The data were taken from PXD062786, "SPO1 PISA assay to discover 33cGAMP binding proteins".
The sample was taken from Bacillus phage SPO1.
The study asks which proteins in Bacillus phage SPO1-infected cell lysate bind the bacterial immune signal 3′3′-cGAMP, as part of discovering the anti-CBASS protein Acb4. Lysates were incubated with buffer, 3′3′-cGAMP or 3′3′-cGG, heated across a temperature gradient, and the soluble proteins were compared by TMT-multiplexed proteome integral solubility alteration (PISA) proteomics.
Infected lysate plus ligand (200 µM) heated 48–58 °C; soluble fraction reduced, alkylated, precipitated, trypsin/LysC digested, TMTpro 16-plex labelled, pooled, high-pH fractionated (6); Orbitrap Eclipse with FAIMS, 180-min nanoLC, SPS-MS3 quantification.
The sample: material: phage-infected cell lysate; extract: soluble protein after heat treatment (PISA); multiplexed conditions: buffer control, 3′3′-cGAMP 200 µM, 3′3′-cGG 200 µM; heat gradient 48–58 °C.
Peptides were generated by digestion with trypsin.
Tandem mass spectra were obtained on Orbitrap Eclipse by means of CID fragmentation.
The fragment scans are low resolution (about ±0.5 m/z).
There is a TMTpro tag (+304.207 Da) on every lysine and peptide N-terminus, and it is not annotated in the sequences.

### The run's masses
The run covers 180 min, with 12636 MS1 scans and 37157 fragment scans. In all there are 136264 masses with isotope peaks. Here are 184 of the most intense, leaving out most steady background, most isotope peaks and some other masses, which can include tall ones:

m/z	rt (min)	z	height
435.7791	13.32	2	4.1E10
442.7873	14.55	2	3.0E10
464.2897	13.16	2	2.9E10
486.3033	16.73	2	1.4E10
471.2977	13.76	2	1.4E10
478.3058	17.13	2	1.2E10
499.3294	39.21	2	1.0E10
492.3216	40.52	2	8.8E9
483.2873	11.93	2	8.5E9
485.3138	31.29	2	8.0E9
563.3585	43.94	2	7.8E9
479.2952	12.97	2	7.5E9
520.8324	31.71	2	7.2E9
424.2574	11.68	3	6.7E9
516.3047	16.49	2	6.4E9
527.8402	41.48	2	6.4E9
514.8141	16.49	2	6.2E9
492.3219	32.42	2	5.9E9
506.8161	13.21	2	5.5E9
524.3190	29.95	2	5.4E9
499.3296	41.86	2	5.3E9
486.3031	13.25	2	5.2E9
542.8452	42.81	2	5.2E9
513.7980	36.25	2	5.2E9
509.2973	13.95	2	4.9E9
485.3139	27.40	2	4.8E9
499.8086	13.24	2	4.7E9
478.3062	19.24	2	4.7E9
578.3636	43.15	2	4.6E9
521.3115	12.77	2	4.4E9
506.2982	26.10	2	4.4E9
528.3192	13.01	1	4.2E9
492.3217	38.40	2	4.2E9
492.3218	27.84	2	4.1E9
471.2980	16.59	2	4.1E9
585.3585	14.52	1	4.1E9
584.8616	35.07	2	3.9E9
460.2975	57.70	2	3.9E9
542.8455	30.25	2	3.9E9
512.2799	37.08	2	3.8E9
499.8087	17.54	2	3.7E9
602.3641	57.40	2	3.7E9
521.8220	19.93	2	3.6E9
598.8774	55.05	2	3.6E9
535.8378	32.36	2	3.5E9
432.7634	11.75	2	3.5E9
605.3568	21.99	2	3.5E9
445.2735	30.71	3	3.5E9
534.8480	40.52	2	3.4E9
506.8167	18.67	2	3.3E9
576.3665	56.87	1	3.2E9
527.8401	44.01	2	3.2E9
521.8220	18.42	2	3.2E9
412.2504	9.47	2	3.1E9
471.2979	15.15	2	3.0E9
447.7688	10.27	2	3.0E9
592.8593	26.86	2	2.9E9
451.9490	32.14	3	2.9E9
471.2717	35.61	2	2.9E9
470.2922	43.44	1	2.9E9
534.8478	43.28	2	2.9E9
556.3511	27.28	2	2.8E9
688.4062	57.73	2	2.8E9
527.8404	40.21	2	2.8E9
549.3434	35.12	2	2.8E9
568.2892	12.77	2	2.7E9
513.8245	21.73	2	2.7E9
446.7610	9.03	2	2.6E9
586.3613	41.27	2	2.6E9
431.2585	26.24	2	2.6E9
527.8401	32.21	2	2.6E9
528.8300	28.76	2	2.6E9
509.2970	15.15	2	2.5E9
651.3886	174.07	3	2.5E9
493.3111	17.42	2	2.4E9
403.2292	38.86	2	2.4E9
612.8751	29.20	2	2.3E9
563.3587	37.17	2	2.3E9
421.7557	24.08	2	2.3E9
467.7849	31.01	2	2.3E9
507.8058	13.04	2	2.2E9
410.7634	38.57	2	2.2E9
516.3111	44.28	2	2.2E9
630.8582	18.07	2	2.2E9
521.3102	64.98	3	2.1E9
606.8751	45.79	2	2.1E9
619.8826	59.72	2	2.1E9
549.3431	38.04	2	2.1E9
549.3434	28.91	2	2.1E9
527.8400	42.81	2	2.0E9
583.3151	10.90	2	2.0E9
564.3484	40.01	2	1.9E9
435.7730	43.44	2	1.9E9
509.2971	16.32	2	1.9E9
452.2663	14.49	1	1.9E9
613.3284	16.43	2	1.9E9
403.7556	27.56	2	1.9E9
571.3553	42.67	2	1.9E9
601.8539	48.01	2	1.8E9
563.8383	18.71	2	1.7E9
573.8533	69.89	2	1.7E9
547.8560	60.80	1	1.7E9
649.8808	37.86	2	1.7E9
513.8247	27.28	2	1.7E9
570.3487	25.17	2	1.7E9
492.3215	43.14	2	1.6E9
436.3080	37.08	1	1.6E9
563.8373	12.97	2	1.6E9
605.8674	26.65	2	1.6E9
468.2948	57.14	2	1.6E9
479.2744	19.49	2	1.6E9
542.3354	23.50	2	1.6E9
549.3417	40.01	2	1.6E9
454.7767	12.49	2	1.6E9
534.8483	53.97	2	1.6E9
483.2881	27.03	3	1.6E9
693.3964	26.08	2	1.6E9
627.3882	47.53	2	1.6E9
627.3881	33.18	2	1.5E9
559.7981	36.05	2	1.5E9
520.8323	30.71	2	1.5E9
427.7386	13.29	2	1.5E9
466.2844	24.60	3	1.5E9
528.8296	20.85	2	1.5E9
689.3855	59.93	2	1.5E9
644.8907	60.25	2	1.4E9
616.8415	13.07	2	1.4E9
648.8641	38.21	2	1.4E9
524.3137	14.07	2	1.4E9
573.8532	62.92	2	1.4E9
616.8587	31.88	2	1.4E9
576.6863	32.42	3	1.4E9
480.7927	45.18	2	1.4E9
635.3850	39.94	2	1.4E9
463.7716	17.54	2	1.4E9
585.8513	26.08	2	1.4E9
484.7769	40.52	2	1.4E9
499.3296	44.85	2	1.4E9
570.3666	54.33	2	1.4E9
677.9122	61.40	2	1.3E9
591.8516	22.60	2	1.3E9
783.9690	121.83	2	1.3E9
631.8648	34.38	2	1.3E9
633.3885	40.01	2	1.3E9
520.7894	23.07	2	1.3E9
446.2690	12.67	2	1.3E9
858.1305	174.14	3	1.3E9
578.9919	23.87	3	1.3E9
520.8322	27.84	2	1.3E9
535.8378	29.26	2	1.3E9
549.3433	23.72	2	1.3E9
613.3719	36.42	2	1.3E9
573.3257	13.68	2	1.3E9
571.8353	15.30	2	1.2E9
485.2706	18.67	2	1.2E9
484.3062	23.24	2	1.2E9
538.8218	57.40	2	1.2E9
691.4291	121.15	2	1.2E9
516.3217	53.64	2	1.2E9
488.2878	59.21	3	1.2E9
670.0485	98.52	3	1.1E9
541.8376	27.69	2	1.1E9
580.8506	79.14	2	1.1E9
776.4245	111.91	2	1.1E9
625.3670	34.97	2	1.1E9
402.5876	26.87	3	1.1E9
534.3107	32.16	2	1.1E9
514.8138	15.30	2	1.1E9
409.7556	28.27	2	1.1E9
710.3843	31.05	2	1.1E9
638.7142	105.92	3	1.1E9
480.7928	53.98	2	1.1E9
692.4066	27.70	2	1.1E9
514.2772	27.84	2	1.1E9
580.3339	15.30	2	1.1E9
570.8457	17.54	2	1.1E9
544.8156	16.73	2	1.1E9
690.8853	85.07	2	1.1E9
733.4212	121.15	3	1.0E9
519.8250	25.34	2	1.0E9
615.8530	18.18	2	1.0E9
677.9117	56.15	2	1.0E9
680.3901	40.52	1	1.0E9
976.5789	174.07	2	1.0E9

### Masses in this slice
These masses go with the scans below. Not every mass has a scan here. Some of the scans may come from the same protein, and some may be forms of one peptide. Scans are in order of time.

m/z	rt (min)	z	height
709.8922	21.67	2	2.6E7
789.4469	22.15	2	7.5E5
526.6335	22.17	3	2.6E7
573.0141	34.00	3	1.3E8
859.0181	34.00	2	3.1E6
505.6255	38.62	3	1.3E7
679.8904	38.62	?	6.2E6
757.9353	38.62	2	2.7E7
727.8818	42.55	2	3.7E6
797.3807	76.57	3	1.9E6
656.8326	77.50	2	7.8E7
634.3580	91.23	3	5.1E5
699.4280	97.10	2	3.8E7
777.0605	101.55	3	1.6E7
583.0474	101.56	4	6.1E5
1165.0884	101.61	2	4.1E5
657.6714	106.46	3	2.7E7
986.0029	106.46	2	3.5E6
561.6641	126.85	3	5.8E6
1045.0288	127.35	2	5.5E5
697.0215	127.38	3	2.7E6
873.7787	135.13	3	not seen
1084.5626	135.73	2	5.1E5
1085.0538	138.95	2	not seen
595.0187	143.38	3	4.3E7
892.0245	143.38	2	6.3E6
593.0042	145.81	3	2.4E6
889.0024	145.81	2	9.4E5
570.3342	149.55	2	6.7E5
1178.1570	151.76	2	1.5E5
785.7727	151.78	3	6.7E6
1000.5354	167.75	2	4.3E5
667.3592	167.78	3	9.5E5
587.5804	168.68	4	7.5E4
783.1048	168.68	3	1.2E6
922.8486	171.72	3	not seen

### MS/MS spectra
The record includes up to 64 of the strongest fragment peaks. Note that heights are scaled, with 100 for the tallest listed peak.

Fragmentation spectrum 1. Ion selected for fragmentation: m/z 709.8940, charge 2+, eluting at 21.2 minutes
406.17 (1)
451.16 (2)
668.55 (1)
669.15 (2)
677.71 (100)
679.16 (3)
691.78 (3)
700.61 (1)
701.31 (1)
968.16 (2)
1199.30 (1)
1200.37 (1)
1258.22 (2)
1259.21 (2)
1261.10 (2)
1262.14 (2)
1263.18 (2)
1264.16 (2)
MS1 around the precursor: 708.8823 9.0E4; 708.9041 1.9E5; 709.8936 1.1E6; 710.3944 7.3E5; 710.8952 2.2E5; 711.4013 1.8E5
Matched peaks: nothing assigned
Interpretation: no reliable match

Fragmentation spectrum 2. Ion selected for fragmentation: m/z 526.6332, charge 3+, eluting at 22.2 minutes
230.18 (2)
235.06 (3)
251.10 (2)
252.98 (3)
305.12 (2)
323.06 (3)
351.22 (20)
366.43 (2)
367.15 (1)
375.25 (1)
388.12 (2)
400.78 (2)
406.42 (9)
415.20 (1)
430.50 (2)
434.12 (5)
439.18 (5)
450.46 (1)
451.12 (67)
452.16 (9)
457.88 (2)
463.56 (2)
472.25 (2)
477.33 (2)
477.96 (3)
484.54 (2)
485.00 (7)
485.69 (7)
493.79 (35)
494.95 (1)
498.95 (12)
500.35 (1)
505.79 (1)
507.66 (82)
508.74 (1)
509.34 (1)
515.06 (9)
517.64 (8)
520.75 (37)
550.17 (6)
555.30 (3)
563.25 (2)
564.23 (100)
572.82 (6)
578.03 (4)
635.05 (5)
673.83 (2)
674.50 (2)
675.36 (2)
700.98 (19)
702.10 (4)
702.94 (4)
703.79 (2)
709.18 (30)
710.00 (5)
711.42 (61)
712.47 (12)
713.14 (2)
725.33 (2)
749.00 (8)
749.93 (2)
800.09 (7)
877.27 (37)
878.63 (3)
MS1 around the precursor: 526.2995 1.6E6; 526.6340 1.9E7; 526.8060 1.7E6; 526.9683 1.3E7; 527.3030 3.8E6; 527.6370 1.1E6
Matched peaks:
m/z 451.12: y1 +K
m/z 564.23: y2 +L
m/z 351.22: y3++ +H
m/z 572.82: y8++
m/z 578.03: b3 +ESG
m/z 635.05: b4 +G
m/z 877.27: b6 +NQ
m/z 439.18: b6++
m/z 507.66: b7++ +H
m/z 550.17: a3
m/z 498.95: b7-H2O++ or b7-NH3++
m/z 520.75: precursor-H2O+++
m/z 452.16: y1 13C
Interpretation: ESGGNQHLK
Est. probability: 99%
Lower-ranked matches: none

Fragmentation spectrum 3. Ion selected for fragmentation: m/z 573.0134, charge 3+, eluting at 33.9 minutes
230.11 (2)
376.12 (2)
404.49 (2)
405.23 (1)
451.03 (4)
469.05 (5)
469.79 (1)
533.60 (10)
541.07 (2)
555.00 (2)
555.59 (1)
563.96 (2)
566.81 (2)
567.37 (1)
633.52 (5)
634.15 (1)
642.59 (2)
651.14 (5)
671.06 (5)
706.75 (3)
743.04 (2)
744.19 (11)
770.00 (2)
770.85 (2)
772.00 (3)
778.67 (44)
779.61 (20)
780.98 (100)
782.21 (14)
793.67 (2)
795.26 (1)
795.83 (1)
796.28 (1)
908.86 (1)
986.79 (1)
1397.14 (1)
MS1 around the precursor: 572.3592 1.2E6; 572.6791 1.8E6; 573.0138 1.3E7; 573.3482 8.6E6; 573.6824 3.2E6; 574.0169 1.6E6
Matched peaks:
m/z 451.03: y1 +K
m/z 651.14: y3 +AE
m/z 671.06: y6++ +KEE
m/z 404.49: b2++ +AK
m/z 469.05: b3++ +E
m/z 533.60: b4++ +E
m/z 633.52: b6++ +AE
Interpretation: AKEEAEK
Est. probability: 95%
Lower-ranked matches: none

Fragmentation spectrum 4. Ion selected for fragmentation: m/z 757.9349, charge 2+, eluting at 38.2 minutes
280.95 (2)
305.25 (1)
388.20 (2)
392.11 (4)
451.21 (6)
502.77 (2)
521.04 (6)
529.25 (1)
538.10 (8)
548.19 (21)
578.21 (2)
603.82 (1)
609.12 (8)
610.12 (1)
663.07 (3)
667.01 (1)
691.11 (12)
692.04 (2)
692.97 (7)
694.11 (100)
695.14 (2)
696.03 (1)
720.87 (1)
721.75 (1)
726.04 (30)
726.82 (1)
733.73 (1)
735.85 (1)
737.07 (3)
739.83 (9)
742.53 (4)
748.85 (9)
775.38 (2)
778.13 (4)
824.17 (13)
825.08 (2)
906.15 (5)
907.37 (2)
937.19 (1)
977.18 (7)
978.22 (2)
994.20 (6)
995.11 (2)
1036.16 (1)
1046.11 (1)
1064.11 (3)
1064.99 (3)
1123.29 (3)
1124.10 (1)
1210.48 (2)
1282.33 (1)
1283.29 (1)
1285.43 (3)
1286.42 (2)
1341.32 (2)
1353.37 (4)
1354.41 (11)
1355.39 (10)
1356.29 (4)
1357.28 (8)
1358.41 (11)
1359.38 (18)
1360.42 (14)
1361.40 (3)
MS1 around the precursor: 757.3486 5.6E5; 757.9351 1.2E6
Matched peaks:
m/z 451.21: y1 +K
m/z 538.10: y2 +S
m/z 609.12: y3 +A
m/z 737.07: y4 +Q
m/z 824.17: y5 +S
m/z 994.20: y7 +GI
m/z 1123.29: y8 +E
m/z 392.11: b1 +S
m/z 578.21: b3 +EG
m/z 691.11: b4 +I
m/z 778.13: b5 +S
m/z 906.15: b6 +Q
m/z 977.18: b7 +A
m/z 1064.11: b8 +S
m/z 663.07: a4
m/z 748.85: precursor-H2O++
m/z 610.12: y3 13C
m/z 692.04: b4 13C
m/z 825.08: y5 13C
m/z 978.22: b7 13C
m/z 995.11: y7 13C
m/z 1064.99: b8 13C
m/z 1124.10: y8 13C
Interpretation: SEGISQASK
Est. probability: 99%
Lower-ranked matches: none

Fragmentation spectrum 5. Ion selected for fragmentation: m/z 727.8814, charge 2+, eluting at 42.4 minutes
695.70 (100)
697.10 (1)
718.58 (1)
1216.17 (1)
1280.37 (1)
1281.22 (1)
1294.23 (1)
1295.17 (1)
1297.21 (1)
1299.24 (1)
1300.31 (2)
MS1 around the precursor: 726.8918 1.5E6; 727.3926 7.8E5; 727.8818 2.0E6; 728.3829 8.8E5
Matched peaks: nothing assigned
Interpretation: SNM(+15.99)ITQGIDR
Est. probability: 60%
Lower-ranked matches: none

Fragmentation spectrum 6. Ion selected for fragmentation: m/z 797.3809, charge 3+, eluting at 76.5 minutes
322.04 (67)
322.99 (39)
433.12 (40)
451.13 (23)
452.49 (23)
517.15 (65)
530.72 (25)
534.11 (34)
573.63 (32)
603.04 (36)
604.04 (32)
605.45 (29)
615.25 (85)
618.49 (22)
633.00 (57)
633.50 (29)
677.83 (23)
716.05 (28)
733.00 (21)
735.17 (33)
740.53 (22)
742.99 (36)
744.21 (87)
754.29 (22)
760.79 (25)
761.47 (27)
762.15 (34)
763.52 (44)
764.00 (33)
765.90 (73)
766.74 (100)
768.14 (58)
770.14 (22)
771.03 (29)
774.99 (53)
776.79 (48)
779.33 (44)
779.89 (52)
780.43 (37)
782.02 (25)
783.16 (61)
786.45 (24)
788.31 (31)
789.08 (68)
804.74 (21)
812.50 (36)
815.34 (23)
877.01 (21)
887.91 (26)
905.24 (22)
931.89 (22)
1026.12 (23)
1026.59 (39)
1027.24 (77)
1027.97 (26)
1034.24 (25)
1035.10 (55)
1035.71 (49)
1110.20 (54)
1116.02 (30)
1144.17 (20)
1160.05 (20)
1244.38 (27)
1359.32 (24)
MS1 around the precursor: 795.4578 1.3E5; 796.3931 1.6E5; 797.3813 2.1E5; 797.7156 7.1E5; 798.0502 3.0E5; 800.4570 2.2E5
Matched peaks:
m/z 322.04: y2 +FR
m/z 1244.38: y10
m/z 744.21: y12++ +EN
m/z 433.12: b1 +Q
m/z 452.49: b5++
m/z 573.63: b7++ +EN
m/z 812.50: b11++
m/z 1035.10: b15++
m/z 1026.12: b15-H2O++
m/z 754.29: b10-NH3++ or b10-H2O++
Interpretation: QAVYHENTYNVNTDDFR
Est. probability: 95%
Lower-ranked matches: none

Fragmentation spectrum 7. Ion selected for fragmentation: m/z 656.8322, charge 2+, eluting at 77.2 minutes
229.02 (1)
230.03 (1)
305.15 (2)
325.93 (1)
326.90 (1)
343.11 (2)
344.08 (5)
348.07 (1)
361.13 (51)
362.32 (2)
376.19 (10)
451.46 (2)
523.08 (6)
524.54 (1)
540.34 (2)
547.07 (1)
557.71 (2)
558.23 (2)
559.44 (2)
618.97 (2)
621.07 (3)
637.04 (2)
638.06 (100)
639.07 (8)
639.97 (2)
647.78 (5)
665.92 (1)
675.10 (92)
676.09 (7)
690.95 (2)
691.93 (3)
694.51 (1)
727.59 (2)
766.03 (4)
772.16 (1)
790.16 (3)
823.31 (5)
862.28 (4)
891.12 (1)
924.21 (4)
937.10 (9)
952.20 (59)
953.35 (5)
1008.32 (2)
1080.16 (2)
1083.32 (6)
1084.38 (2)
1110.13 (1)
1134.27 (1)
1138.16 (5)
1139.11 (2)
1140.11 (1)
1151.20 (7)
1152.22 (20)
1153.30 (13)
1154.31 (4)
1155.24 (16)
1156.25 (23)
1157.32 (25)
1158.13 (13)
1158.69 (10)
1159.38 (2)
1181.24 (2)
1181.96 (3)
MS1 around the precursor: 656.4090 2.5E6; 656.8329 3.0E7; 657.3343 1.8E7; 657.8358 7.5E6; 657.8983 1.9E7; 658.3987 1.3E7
Matched peaks:
m/z 361.13: y2 +WR
m/z 675.10: y5 +QGE
m/z 790.16: y6 +D
m/z 937.10: y7 +F
m/z 376.19: b1 +A
m/z 523.08: b2 +F
m/z 638.06: b3 +D
m/z 766.03: b4 +Q
m/z 823.31: b5 +G
m/z 952.20: b6 +E
m/z 1138.16: b7 +W
m/z 344.08: y2-NH3
m/z 924.21: a6
m/z 647.78: precursor-H2O++
m/z 362.32: y2 13C
m/z 639.07: b3 13C
m/z 676.09: y5 13C
m/z 953.35: b6 13C
m/z 1139.11: b7 13C
Interpretation: AFDQGEWR
Est. probability: 99%
Lower-ranked matches: none

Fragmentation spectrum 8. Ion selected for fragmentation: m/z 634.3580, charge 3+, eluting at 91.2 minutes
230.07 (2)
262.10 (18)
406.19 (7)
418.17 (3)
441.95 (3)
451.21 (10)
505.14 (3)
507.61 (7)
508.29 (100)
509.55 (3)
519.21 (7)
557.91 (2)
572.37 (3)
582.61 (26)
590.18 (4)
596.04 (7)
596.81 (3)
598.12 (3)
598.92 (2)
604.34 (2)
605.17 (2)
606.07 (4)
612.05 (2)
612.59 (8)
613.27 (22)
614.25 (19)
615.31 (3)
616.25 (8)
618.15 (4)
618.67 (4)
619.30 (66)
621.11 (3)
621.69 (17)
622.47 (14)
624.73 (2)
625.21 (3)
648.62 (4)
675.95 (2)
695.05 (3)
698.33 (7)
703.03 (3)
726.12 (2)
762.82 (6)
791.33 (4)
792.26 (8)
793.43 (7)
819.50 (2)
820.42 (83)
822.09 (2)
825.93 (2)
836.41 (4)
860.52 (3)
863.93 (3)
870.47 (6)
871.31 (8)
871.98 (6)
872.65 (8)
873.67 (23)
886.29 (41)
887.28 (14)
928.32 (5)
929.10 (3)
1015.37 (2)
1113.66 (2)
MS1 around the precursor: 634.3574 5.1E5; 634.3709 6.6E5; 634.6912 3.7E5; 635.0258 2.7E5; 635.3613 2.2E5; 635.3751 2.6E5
Matched peaks:
m/z 262.10: y2 +SR
m/z 886.29: y8
m/z 582.61: y10++ +YD
m/z 451.21: b2++ +KY
m/z 508.29: b3++ +D
m/z 613.27: b5++ +PL
m/z 820.42: b9++
m/z 872.65: a2
m/z 887.28: y8 13C
Interpretation: KYDPLAVEDSR
Est. probability: 99%
Lower-ranked matches: none

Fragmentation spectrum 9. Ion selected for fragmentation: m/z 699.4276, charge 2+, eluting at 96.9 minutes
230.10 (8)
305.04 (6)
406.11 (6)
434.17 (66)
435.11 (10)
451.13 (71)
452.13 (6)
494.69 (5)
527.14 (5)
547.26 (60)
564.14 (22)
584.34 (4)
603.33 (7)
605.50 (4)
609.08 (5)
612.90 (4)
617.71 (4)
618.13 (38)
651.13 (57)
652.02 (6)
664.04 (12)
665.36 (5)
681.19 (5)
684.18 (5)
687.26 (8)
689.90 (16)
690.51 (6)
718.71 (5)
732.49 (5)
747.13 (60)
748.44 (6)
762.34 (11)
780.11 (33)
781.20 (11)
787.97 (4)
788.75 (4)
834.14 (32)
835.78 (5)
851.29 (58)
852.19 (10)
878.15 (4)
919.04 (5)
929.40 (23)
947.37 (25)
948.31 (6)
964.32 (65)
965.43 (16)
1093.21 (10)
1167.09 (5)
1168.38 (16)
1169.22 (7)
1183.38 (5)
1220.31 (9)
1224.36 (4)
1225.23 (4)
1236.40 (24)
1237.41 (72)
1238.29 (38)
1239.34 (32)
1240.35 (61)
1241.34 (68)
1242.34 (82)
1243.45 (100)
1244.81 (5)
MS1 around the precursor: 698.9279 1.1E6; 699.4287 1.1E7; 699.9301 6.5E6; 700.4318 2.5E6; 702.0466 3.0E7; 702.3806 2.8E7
Matched peaks:
m/z 451.13: y1 +K
m/z 564.14: y2 +L
m/z 651.13: y3 +S
m/z 780.11: y4 +E
m/z 851.29: y5 +A
m/z 964.32: y6 +L
m/z 434.17: b1 +E
m/z 547.26: b2 +L
m/z 618.13: b3 +A
m/z 747.13: b4 +E
m/z 834.14: b5 +S
m/z 947.37: b6 +L
m/z 762.34: y4-H2O
m/z 929.40: b6-H2O
m/z 406.11: a1
m/z 435.11: b1 13C
m/z 452.13: y1 13C
m/z 652.02: y3 13C
m/z 781.20: y4 13C
m/z 852.19: y5 13C
m/z 948.31: b6 13C
m/z 965.43: y6 13C
Interpretation: ELAESLK
Est. probability: 99%
Lower-ranked matches: none

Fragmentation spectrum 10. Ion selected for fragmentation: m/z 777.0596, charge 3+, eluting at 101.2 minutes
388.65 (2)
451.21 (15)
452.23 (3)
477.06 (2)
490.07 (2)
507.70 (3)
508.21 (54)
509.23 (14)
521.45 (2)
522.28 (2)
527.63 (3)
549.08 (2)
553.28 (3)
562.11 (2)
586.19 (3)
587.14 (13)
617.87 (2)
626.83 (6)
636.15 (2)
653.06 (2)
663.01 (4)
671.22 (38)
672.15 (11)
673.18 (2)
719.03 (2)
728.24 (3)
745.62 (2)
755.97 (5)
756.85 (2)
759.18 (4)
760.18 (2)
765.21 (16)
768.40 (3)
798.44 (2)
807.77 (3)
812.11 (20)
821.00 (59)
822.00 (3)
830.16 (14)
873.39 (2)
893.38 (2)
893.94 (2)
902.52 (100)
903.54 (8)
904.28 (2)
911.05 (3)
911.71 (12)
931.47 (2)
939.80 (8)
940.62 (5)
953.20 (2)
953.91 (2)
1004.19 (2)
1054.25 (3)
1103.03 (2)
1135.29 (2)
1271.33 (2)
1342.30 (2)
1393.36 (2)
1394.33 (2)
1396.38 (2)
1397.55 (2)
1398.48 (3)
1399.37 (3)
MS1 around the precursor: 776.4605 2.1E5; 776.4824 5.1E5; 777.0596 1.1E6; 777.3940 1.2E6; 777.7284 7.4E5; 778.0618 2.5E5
Matched peaks:
m/z 451.21: y1 +K
m/z 508.21: y2 +G
m/z 671.22: y3 +Y
m/z 873.39: y5 +TT
m/z 953.20: b6
m/z 1054.25: b7 +T
m/z 830.16: b13++
m/z 911.71: b14++ +Y
m/z 939.80: b15++ +G
m/z 587.14: b3-NH3
m/z 626.83: b9-H2O++
m/z 821.00: b13-H2O++
m/z 902.52: b14-H2O++
m/z 452.23: y1 13C
m/z 509.23: y2 13C
m/z 672.15: y3 13C
Interpretation: ADIDYATSEADTTYGK
Est. probability: 90%
Lower-ranked matches: none

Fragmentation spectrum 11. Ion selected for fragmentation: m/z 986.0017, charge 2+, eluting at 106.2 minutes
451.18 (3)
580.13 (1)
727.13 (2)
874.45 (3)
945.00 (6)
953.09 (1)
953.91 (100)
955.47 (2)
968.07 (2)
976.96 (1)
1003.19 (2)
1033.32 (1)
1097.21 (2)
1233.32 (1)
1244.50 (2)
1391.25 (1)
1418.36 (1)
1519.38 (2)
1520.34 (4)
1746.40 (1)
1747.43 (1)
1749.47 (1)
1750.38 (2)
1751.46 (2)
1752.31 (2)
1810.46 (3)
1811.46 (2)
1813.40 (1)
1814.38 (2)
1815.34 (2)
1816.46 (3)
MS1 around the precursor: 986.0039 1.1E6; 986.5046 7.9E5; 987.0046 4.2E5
Matched peaks:
m/z 451.18: y1 +K
m/z 580.13: y2 +E
m/z 727.13: y3 +F
m/z 874.45: y4 +F
m/z 1097.21: b7
m/z 1520.34: b10 +FFE
Interpretation: M(+15.99)TGQTEEFFEK
Est. probability: 90%
Lower-ranked matches: none

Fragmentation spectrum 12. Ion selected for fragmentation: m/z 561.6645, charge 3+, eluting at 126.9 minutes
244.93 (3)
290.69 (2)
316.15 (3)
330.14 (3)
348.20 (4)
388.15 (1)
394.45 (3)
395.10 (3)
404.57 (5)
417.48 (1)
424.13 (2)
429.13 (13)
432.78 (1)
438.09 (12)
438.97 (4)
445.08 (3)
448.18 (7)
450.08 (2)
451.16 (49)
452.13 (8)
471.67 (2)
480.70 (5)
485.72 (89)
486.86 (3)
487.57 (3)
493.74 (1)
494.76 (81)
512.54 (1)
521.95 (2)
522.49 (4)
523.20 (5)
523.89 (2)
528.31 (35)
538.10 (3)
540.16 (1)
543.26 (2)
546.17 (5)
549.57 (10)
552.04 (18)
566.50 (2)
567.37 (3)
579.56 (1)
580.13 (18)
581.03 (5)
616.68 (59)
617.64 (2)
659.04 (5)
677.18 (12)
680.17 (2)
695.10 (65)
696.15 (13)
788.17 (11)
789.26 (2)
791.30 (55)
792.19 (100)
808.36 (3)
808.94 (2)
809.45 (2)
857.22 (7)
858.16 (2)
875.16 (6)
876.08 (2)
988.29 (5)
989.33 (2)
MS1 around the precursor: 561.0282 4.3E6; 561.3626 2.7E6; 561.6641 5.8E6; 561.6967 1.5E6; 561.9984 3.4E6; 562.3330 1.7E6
Matched peaks:
m/z 451.16: y1 +K
m/z 580.13: y2 +E
m/z 695.10: y3 +D
m/z 808.36: y4 +I
m/z 404.57: y4++
m/z 448.18: y5++ +S
m/z 546.17: b2 +QI
m/z 659.04: b3 +L
m/z 788.17: b4 +E
m/z 394.45: b4++
m/z 875.16: b5 +S
m/z 438.09: b5++
m/z 988.29: b6 +I
m/z 494.76: b6++
m/z 552.04: b7++ +D
m/z 616.68: b8++ +E
m/z 677.18: y3-H2O
m/z 857.22: b5-H2O
m/z 429.13: b5-H2O++
m/z 485.72: b6-H2O++
m/z 452.13: y1 13C
m/z 581.03: y2 13C
m/z 696.15: y3 13C
m/z 789.26: b4 13C
m/z 858.16: b5-H2O 13C
m/z 876.08: b5 13C
m/z 989.33: b6 13C
Interpretation: QILESIDEK
Est. probability: 99%
Lower-ranked matches: none

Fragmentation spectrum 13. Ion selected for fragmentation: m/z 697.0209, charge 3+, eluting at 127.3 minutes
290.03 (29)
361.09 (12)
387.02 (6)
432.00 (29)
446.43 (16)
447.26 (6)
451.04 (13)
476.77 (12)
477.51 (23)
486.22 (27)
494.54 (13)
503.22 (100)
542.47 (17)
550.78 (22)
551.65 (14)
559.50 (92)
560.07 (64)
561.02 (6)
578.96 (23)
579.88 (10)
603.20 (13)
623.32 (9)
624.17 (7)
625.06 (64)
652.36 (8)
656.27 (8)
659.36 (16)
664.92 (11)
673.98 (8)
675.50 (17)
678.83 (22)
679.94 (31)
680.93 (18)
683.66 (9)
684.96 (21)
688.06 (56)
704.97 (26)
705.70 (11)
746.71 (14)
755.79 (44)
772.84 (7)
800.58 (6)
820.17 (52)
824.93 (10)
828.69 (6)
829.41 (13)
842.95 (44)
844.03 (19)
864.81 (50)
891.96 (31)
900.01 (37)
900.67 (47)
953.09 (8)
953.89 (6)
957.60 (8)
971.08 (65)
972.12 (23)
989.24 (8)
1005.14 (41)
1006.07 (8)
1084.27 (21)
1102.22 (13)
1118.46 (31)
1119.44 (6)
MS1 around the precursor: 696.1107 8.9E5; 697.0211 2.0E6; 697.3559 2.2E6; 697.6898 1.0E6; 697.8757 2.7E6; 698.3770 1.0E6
Matched peaks:
m/z 361.09: y3 +ADR
m/z 432.00: y4 +A
m/z 578.96: y5 +M(+15.99)
m/z 679.94: y6 +T
m/z 842.95: y7 +Y
m/z 971.08: y8 +Q
m/z 486.22: y8++
m/z 1084.27: y9 +I
m/z 542.47: y9++
m/z 1005.14: b7
m/z 1118.46: b8 +I
m/z 559.50: b8++
m/z 755.79: b11++ +QYT
m/z 829.41: b12++ +M(+15.99)
m/z 864.81: b13++ +A
m/z 900.67: b14++ +A
m/z 957.60: b15++ +D
m/z 550.78: b8-H2O++
m/z 746.71: b11-H2O++
m/z 820.17: b12-H2O++
m/z 290.03: y2 or y5++
m/z 579.88: y5 13C
m/z 680.93: y6 13C
m/z 844.03: y7 13C
m/z 972.12: y8 13C
m/z 1006.07: b7 13C
m/z 1119.44: b8 13C
Interpretation: SIGTNDLIQYTM(+15.99)AADR
Est. probability: 99%
Lower-ranked matches: none

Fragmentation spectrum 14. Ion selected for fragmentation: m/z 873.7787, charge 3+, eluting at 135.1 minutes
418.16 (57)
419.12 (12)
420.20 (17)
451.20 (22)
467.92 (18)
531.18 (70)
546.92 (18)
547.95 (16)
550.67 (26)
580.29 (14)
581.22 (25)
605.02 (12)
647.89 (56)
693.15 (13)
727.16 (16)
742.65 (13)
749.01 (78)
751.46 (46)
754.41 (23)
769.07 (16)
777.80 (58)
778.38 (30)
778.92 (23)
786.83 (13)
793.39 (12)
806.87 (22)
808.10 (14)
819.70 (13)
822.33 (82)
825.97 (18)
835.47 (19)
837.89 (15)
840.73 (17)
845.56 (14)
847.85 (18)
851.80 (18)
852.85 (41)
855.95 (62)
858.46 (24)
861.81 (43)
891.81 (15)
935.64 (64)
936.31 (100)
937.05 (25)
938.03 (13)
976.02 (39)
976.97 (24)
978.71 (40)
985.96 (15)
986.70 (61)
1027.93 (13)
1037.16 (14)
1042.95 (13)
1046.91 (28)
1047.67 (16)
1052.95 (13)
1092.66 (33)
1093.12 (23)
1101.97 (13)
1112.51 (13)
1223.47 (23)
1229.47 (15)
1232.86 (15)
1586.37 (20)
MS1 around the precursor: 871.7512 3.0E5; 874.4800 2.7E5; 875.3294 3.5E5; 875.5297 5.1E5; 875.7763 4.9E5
Matched peaks:
m/z 418.16: y3 +NER
m/z 546.92: y4 +E
m/z 647.89: y5 +T
m/z 749.01: y6 +T
m/z 976.02: y8 +QV
m/z 467.92: b1 +Y
m/z 751.46: b11++
m/z 786.83: b12++ +A
m/z 822.33: b13++ +A
m/z 936.31: b15++ +QV
m/z 986.70: b16++ +T
m/z 1037.16: b17++ +T
m/z 693.15: b4-H2O
m/z 777.80: b12-H2O++
m/z 1027.93: b17-H2O++
m/z 550.67: y10-H2O++ or b7++
m/z 419.12: y3 13C
m/z 976.97: y8 13C
Interpretation: YVGSYLLQDGTAAQVTTENER
Est. probability: 90%
Lower-ranked matches: none

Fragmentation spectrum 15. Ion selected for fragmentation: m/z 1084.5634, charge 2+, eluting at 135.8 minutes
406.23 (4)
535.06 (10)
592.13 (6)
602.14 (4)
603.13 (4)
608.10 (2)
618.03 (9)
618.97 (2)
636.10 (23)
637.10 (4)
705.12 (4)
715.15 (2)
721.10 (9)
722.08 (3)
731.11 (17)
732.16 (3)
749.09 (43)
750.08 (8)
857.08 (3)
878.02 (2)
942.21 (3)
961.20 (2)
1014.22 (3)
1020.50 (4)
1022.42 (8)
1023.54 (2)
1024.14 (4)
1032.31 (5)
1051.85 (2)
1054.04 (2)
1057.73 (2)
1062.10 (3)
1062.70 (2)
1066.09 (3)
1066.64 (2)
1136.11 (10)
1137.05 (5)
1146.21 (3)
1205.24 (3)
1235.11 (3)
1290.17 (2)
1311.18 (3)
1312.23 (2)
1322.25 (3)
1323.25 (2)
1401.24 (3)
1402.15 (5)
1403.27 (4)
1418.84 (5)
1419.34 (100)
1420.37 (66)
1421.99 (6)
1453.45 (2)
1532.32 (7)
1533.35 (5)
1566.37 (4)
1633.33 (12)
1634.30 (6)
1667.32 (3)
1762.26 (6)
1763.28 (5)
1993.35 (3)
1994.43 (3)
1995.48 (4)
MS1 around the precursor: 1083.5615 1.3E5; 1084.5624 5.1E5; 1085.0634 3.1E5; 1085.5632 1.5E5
Matched peaks:
m/z 602.14: y4
m/z 715.15: y5 +L
m/z 878.02: y6 +Y
m/z 1136.11: y9 +NGS
m/z 1322.25: y11 +SV
m/z 1419.34: y12 +P
m/z 1633.33: y14 +TI
m/z 535.06: b2 +TE
m/z 636.10: b3 +T
m/z 749.09: b4 +I
m/z 1032.31: b7 +PSV
m/z 1146.21: b8 +N
m/z 1453.45: b11 +GSY
m/z 1566.37: b12 +L
m/z 1401.24: y12-H2O
m/z 731.11: b4-H2O
m/z 1014.22: b7-H2O
m/z 608.10: a3
m/z 721.10: a4
m/z 618.03: b3-H2O or y10++
m/z 637.10: b3 13C
m/z 732.16: b4-H2O 13C
m/z 750.08: b4 13C
m/z 1137.05: y9 13C
m/z 1323.25: y11 13C
m/z 1420.37: y12 13C
m/z 1634.30: y14 13C
Interpretation: TETIPSVNGSYLTYYR
Est. probability: 99%
Lower-ranked matches: none

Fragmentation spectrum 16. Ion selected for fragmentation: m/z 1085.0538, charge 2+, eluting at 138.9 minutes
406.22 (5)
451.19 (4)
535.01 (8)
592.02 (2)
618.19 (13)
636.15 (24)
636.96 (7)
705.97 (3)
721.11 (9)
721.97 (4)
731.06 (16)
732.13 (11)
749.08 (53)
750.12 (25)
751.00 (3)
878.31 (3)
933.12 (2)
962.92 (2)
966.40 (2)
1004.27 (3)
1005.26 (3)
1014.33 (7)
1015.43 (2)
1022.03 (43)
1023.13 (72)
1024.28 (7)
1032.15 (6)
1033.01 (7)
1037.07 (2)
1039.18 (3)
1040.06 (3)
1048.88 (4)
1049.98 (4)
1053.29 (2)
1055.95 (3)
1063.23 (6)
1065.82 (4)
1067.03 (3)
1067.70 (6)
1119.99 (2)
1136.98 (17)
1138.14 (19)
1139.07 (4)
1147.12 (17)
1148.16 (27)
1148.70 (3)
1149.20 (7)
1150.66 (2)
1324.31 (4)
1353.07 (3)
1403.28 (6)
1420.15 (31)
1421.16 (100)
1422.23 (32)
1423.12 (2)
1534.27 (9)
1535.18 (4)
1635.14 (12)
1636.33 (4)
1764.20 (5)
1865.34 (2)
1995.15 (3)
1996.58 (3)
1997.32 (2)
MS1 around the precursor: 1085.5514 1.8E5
Compared with scan 15, this peptide measures about 0.98 Da heavier. Shared peaks include scan 15's b2, b3, b4, b7 and y6.
Matched peaks:
m/z 878.31: y6
m/z 1022.03: y8 +GS
m/z 406.22: b1 +T
m/z 535.01: b2 +E
m/z 636.15: b3 +T
m/z 749.08: b4 +I
m/z 933.12: b6 +PS
m/z 1032.15: b7 +V
m/z 1147.12: b8 +N(+0.98)
m/z 1005.26: y8-NH3
m/z 1403.28: y12-NH3
m/z 618.19: b3-H2O
m/z 731.06: b4-H2O
m/z 1014.33: b7-H2O
m/z 721.11: a4
m/z 636.96: b3 13C
m/z 750.12: b4 13C
m/z 1015.43: b7-H2O 13C
Interpretation: TETIPSVN(+0.98)GSYLTYYR
Est. probability: 90%
Lower-ranked matches: none

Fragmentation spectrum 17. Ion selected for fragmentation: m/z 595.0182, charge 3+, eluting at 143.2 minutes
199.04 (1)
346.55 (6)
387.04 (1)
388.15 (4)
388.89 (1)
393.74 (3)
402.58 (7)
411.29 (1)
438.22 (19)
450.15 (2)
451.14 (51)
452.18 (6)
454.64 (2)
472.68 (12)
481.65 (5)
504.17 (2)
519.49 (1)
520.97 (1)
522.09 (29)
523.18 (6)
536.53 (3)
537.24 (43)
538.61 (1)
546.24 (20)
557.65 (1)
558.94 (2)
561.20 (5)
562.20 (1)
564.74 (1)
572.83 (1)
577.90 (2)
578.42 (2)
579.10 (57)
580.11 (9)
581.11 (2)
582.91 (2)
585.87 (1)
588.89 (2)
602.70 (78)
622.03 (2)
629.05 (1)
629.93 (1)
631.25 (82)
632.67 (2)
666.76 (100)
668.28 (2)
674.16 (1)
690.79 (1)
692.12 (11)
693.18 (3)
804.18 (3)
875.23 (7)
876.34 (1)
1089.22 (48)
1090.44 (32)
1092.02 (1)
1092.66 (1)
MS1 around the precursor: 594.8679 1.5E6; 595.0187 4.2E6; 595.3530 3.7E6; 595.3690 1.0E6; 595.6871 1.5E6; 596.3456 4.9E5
Matched peaks:
m/z 451.14: y1 +K
m/z 522.09: y2 +A
m/z 579.10: y3 +G
m/z 692.12: y4 +I
m/z 346.55: y4++
m/z 875.23: b6
m/z 438.22: b6++
m/z 546.24: b8++ +SE
m/z 602.70: b9++ +I
m/z 631.25: b10++ +G
m/z 666.76: b11++ +A
m/z 504.17: y2-H2O
m/z 561.20: y3-H2O
m/z 472.68: b7-H2O++
m/z 537.24: b8-H2O++
m/z 452.18: y1 13C
m/z 523.18: y2 13C
m/z 580.11: y3 13C
m/z 693.18: y4 13C
m/z 876.34: b6 13C
Interpretation: VADTLASEIGAK
Est. probability: 99%
Lower-ranked matches: none

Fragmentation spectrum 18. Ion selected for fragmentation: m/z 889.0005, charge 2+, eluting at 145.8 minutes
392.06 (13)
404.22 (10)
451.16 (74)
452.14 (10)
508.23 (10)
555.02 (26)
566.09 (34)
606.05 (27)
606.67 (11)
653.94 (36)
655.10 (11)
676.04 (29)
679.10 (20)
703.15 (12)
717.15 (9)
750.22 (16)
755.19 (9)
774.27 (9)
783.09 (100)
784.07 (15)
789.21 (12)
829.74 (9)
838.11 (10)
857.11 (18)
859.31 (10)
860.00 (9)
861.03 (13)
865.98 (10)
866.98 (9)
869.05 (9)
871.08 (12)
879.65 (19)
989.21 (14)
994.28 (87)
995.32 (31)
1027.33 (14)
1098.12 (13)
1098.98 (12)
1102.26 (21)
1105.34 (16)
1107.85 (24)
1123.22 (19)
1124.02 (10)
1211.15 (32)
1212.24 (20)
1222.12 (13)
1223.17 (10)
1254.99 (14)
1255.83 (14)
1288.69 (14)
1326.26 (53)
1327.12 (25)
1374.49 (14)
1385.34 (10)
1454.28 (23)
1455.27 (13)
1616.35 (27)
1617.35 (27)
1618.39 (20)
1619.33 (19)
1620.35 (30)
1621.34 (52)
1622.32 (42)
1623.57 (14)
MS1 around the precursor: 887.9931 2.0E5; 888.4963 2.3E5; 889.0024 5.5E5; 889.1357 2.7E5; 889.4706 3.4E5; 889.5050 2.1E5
Matched peaks:
m/z 451.16: y1 +K
m/z 566.09: y2 +D
m/z 679.10: y3 +L
m/z 750.22: y4 +A
m/z 994.28: y6 +PF
m/z 1123.22: y7 +E
m/z 1385.34: y9 +YV
m/z 392.06: b1 +S
m/z 555.02: b2 +Y
m/z 653.94: b3 +V
m/z 783.09: b4 +E
m/z 1027.33: b6 +PF
m/z 1098.12: b7 +A
m/z 1326.26: b9 +LD
m/z 1105.34: y7-H2O
m/z 755.19: a4
m/z 879.65: precursor-H2O++
m/z 452.14: y1 13C
m/z 655.10: b3 13C
m/z 784.07: b4 13C
m/z 995.32: y6 13C
m/z 1327.12: b9 13C
Interpretation: SYVEPFALDK
Est. probability: 99%
Lower-ranked matches: none

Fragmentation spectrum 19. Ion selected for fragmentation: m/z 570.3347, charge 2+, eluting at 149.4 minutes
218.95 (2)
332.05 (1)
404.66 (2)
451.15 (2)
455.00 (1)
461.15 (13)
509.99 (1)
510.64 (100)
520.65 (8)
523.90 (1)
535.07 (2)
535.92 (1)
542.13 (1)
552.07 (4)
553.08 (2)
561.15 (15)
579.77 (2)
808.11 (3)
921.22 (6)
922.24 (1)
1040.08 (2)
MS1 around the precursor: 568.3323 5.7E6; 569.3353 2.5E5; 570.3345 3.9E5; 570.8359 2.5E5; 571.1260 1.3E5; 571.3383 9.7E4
Matched peaks:
m/z 218.95: y2 +VT
m/z 332.05: y3 +L
m/z 808.11: b5
m/z 921.22: b6 +L
m/z 461.15: y4-H2O
m/z 561.15: precursor-H2O++
m/z 922.24: b6 13C
Interpretation: EAVGFLVT
Est. probability: 70%
Lower-ranked matches: none

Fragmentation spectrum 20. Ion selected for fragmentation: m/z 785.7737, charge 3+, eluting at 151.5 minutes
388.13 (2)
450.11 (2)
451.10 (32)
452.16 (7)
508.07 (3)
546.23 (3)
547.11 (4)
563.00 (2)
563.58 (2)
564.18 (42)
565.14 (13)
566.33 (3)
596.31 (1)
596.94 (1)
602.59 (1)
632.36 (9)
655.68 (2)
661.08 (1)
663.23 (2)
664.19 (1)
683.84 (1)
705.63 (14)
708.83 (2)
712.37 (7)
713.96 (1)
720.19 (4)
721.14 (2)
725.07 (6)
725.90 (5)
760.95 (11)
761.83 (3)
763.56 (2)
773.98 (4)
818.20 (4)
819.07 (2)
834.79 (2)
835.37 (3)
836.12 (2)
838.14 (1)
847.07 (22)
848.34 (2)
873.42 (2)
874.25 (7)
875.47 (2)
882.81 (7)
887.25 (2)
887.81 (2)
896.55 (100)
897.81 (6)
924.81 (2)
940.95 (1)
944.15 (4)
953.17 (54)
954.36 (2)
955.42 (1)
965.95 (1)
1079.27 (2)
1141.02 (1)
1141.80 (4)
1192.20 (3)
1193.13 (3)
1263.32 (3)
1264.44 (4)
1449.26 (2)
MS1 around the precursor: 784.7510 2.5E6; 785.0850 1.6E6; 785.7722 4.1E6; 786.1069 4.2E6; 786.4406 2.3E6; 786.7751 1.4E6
Matched peaks:
m/z 451.10: y1 +K
m/z 564.18: y2 +L
m/z 663.23: y3 +V
m/z 720.19: y4 +G
m/z 835.37: y5 +D
m/z 1263.32: b9
m/z 632.36: b9++
m/z 760.95: b12++ +GEA
m/z 847.07: b14++ +DG
m/z 896.55: b15++ +V
m/z 953.17: b16++ +L
m/z 546.23: y2-H2O
m/z 887.25: b15-H2O++
m/z 452.16: y1 13C
m/z 565.14: y2 13C
m/z 664.19: y3 13C
m/z 721.14: y4 13C
Interpretation: ELSQGM(+15.99)ILAGEADGVLK
Est. probability: 99%
Lower-ranked matches: none

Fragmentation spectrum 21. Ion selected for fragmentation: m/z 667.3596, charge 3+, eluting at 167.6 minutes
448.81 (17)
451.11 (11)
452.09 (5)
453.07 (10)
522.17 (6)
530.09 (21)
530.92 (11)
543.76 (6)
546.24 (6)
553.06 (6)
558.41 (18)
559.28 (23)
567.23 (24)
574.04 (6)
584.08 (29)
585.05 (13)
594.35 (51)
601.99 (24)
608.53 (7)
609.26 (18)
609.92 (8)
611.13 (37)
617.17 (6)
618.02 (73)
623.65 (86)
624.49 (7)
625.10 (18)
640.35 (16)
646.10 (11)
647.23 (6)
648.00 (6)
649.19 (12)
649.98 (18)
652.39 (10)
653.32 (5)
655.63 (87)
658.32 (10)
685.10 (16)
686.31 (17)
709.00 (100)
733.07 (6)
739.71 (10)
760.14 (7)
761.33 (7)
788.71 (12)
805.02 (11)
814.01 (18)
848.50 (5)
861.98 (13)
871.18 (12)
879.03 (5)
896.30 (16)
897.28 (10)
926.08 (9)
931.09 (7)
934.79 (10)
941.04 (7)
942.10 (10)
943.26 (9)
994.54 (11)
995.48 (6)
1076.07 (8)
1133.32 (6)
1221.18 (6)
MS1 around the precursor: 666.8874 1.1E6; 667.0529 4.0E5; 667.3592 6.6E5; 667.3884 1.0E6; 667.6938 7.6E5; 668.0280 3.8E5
Matched peaks:
m/z 584.08: y5
m/z 685.10: y6 +T
m/z 733.07: b4
m/z 896.30: b5 +Y
m/z 594.35: b8++ +YGA
m/z 658.32: b9++ +Q
m/z 709.00: b10++ +T
m/z 814.01: b12++ +PL
m/z 871.18: b13++ +N
m/z 934.79: b14++ +Q
m/z 649.19: b9-H2O++
m/z 861.98: b13-H2O++
m/z 585.05: y5 13C
m/z 897.28: b5 13C
Interpretation: VTVEYYGAQTPLNQL
Est. probability: 90%
Lower-ranked matches: none

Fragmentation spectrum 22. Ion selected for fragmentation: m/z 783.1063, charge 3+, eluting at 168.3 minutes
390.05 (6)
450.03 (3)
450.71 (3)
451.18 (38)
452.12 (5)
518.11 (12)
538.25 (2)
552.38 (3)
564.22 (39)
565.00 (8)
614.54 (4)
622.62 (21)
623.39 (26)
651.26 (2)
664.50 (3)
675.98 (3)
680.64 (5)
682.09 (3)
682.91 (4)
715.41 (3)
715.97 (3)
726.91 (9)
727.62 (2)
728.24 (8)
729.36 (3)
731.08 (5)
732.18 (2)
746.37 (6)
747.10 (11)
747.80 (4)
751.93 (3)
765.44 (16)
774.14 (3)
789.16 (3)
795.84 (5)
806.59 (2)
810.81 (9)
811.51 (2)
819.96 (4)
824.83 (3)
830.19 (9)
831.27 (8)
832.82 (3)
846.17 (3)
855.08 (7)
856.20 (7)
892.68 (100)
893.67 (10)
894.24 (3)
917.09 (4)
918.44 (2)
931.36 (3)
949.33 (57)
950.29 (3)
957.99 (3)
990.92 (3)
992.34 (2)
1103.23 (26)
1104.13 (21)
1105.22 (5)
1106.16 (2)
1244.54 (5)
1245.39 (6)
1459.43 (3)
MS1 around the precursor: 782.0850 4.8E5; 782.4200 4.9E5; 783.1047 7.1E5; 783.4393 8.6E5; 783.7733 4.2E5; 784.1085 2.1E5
Matched peaks:
m/z 451.18: y1 +K
m/z 564.22: y2 +I
m/z 1244.54: y7
m/z 622.62: y7++
m/z 830.19: b5
m/z 1103.23: b8 +SGE
m/z 747.10: b11++ +PYE
m/z 810.81: b12++ +Q
m/z 892.68: b13++ +Y
m/z 949.33: b14++ +I
m/z 390.05: a1
m/z 452.12: y1 13C
m/z 1104.13: b8 13C
Interpretation: IIAEVSGEPYEQYIK
Est. probability: 99%
Lower-ranked matches: none

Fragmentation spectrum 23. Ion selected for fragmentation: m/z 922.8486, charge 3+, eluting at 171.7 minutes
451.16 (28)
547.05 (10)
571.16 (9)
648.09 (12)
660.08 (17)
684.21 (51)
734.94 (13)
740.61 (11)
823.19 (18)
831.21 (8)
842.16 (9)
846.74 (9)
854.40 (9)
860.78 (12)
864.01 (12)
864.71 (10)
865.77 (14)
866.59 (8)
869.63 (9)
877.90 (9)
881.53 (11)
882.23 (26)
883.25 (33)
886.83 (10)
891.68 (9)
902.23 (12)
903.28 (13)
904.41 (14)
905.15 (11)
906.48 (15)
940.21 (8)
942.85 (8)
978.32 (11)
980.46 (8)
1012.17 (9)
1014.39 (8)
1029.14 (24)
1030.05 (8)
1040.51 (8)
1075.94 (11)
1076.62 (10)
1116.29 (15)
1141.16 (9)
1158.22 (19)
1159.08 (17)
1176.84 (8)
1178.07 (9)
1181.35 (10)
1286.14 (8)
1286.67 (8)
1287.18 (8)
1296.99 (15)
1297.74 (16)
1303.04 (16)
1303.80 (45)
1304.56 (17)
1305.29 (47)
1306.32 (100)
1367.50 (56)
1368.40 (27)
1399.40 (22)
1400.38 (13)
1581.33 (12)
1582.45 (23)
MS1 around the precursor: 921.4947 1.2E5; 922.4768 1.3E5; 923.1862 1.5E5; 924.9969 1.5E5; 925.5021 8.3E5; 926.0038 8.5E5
Matched peaks:
m/z 451.16: y1 +K
m/z 883.25: y2 +K
m/z 1367.50: y6
m/z 684.21: y6++
m/z 740.61: y7++ +L
m/z 942.85: y10++ +FEQ
m/z 1116.29: y13++ +LSF
m/z 1181.35: y14++ +E
m/z 648.09: b3 +TEL
m/z 734.94: b4 +S
m/z 882.23: b5 +F
m/z 1029.14: b6 +F
m/z 1399.40: b9 +EQL
m/z 877.90: b12++ +PEE
m/z 1158.22: b7 or b14++
m/z 1030.05: b6 13C
m/z 1368.40: y6 13C
m/z 1400.38: b9 13C
Interpretation: TELSFFEQLPEEEKK
Est. probability: 99%
Lower-ranked matches: none

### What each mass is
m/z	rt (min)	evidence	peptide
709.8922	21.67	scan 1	unassigned
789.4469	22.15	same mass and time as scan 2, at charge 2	ESGGNQHLK
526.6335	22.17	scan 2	ESGGNQHLK
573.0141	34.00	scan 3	AKEEAEK
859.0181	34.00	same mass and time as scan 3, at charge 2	AKEEAEK
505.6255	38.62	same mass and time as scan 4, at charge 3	SEGISQASK
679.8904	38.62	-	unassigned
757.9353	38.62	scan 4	SEGISQASK
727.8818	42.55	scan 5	SNM(+15.99)ITQGIDR (uncertain)
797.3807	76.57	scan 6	QAVYHENTYNVNTDDFR
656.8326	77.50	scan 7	AFDQGEWR
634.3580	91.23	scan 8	KYDPLAVEDSR
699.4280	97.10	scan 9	ELAESLK
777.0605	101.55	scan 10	ADIDYATSEADTTYGK
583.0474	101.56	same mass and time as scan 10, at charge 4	ADIDYATSEADTTYGK
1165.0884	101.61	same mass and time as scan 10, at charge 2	ADIDYATSEADTTYGK
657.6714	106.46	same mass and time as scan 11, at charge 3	M(+15.99)TGQTEEFFEK
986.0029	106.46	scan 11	M(+15.99)TGQTEEFFEK
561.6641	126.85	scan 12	QILESIDEK
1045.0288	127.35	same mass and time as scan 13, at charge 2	SIGTNDLIQYTM(+15.99)AADR
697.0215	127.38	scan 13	SIGTNDLIQYTM(+15.99)AADR
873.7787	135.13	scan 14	YVGSYLLQDGTAAQVTTENER
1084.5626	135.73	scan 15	TETIPSVNGSYLTYYR
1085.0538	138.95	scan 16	TETIPSVN(+0.98)GSYLTYYR
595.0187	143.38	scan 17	VADTLASEIGAK
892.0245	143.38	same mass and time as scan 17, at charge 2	VADTLASEIGAK
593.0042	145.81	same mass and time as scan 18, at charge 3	SYVEPFALDK
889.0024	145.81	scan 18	SYVEPFALDK
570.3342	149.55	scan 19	EAVGFLVT (uncertain)
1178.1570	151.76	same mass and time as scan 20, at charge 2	ELSQGM(+15.99)ILAGEADGVLK
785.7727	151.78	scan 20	ELSQGM(+15.99)ILAGEADGVLK
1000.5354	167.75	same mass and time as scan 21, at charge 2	VTVEYYGAQTPLNQL
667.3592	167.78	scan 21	VTVEYYGAQTPLNQL
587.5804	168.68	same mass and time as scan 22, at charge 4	IIAEVSGEPYEQYIK
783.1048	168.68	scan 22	IIAEVSGEPYEQYIK
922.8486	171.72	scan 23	TELSFFEQLPEEEKK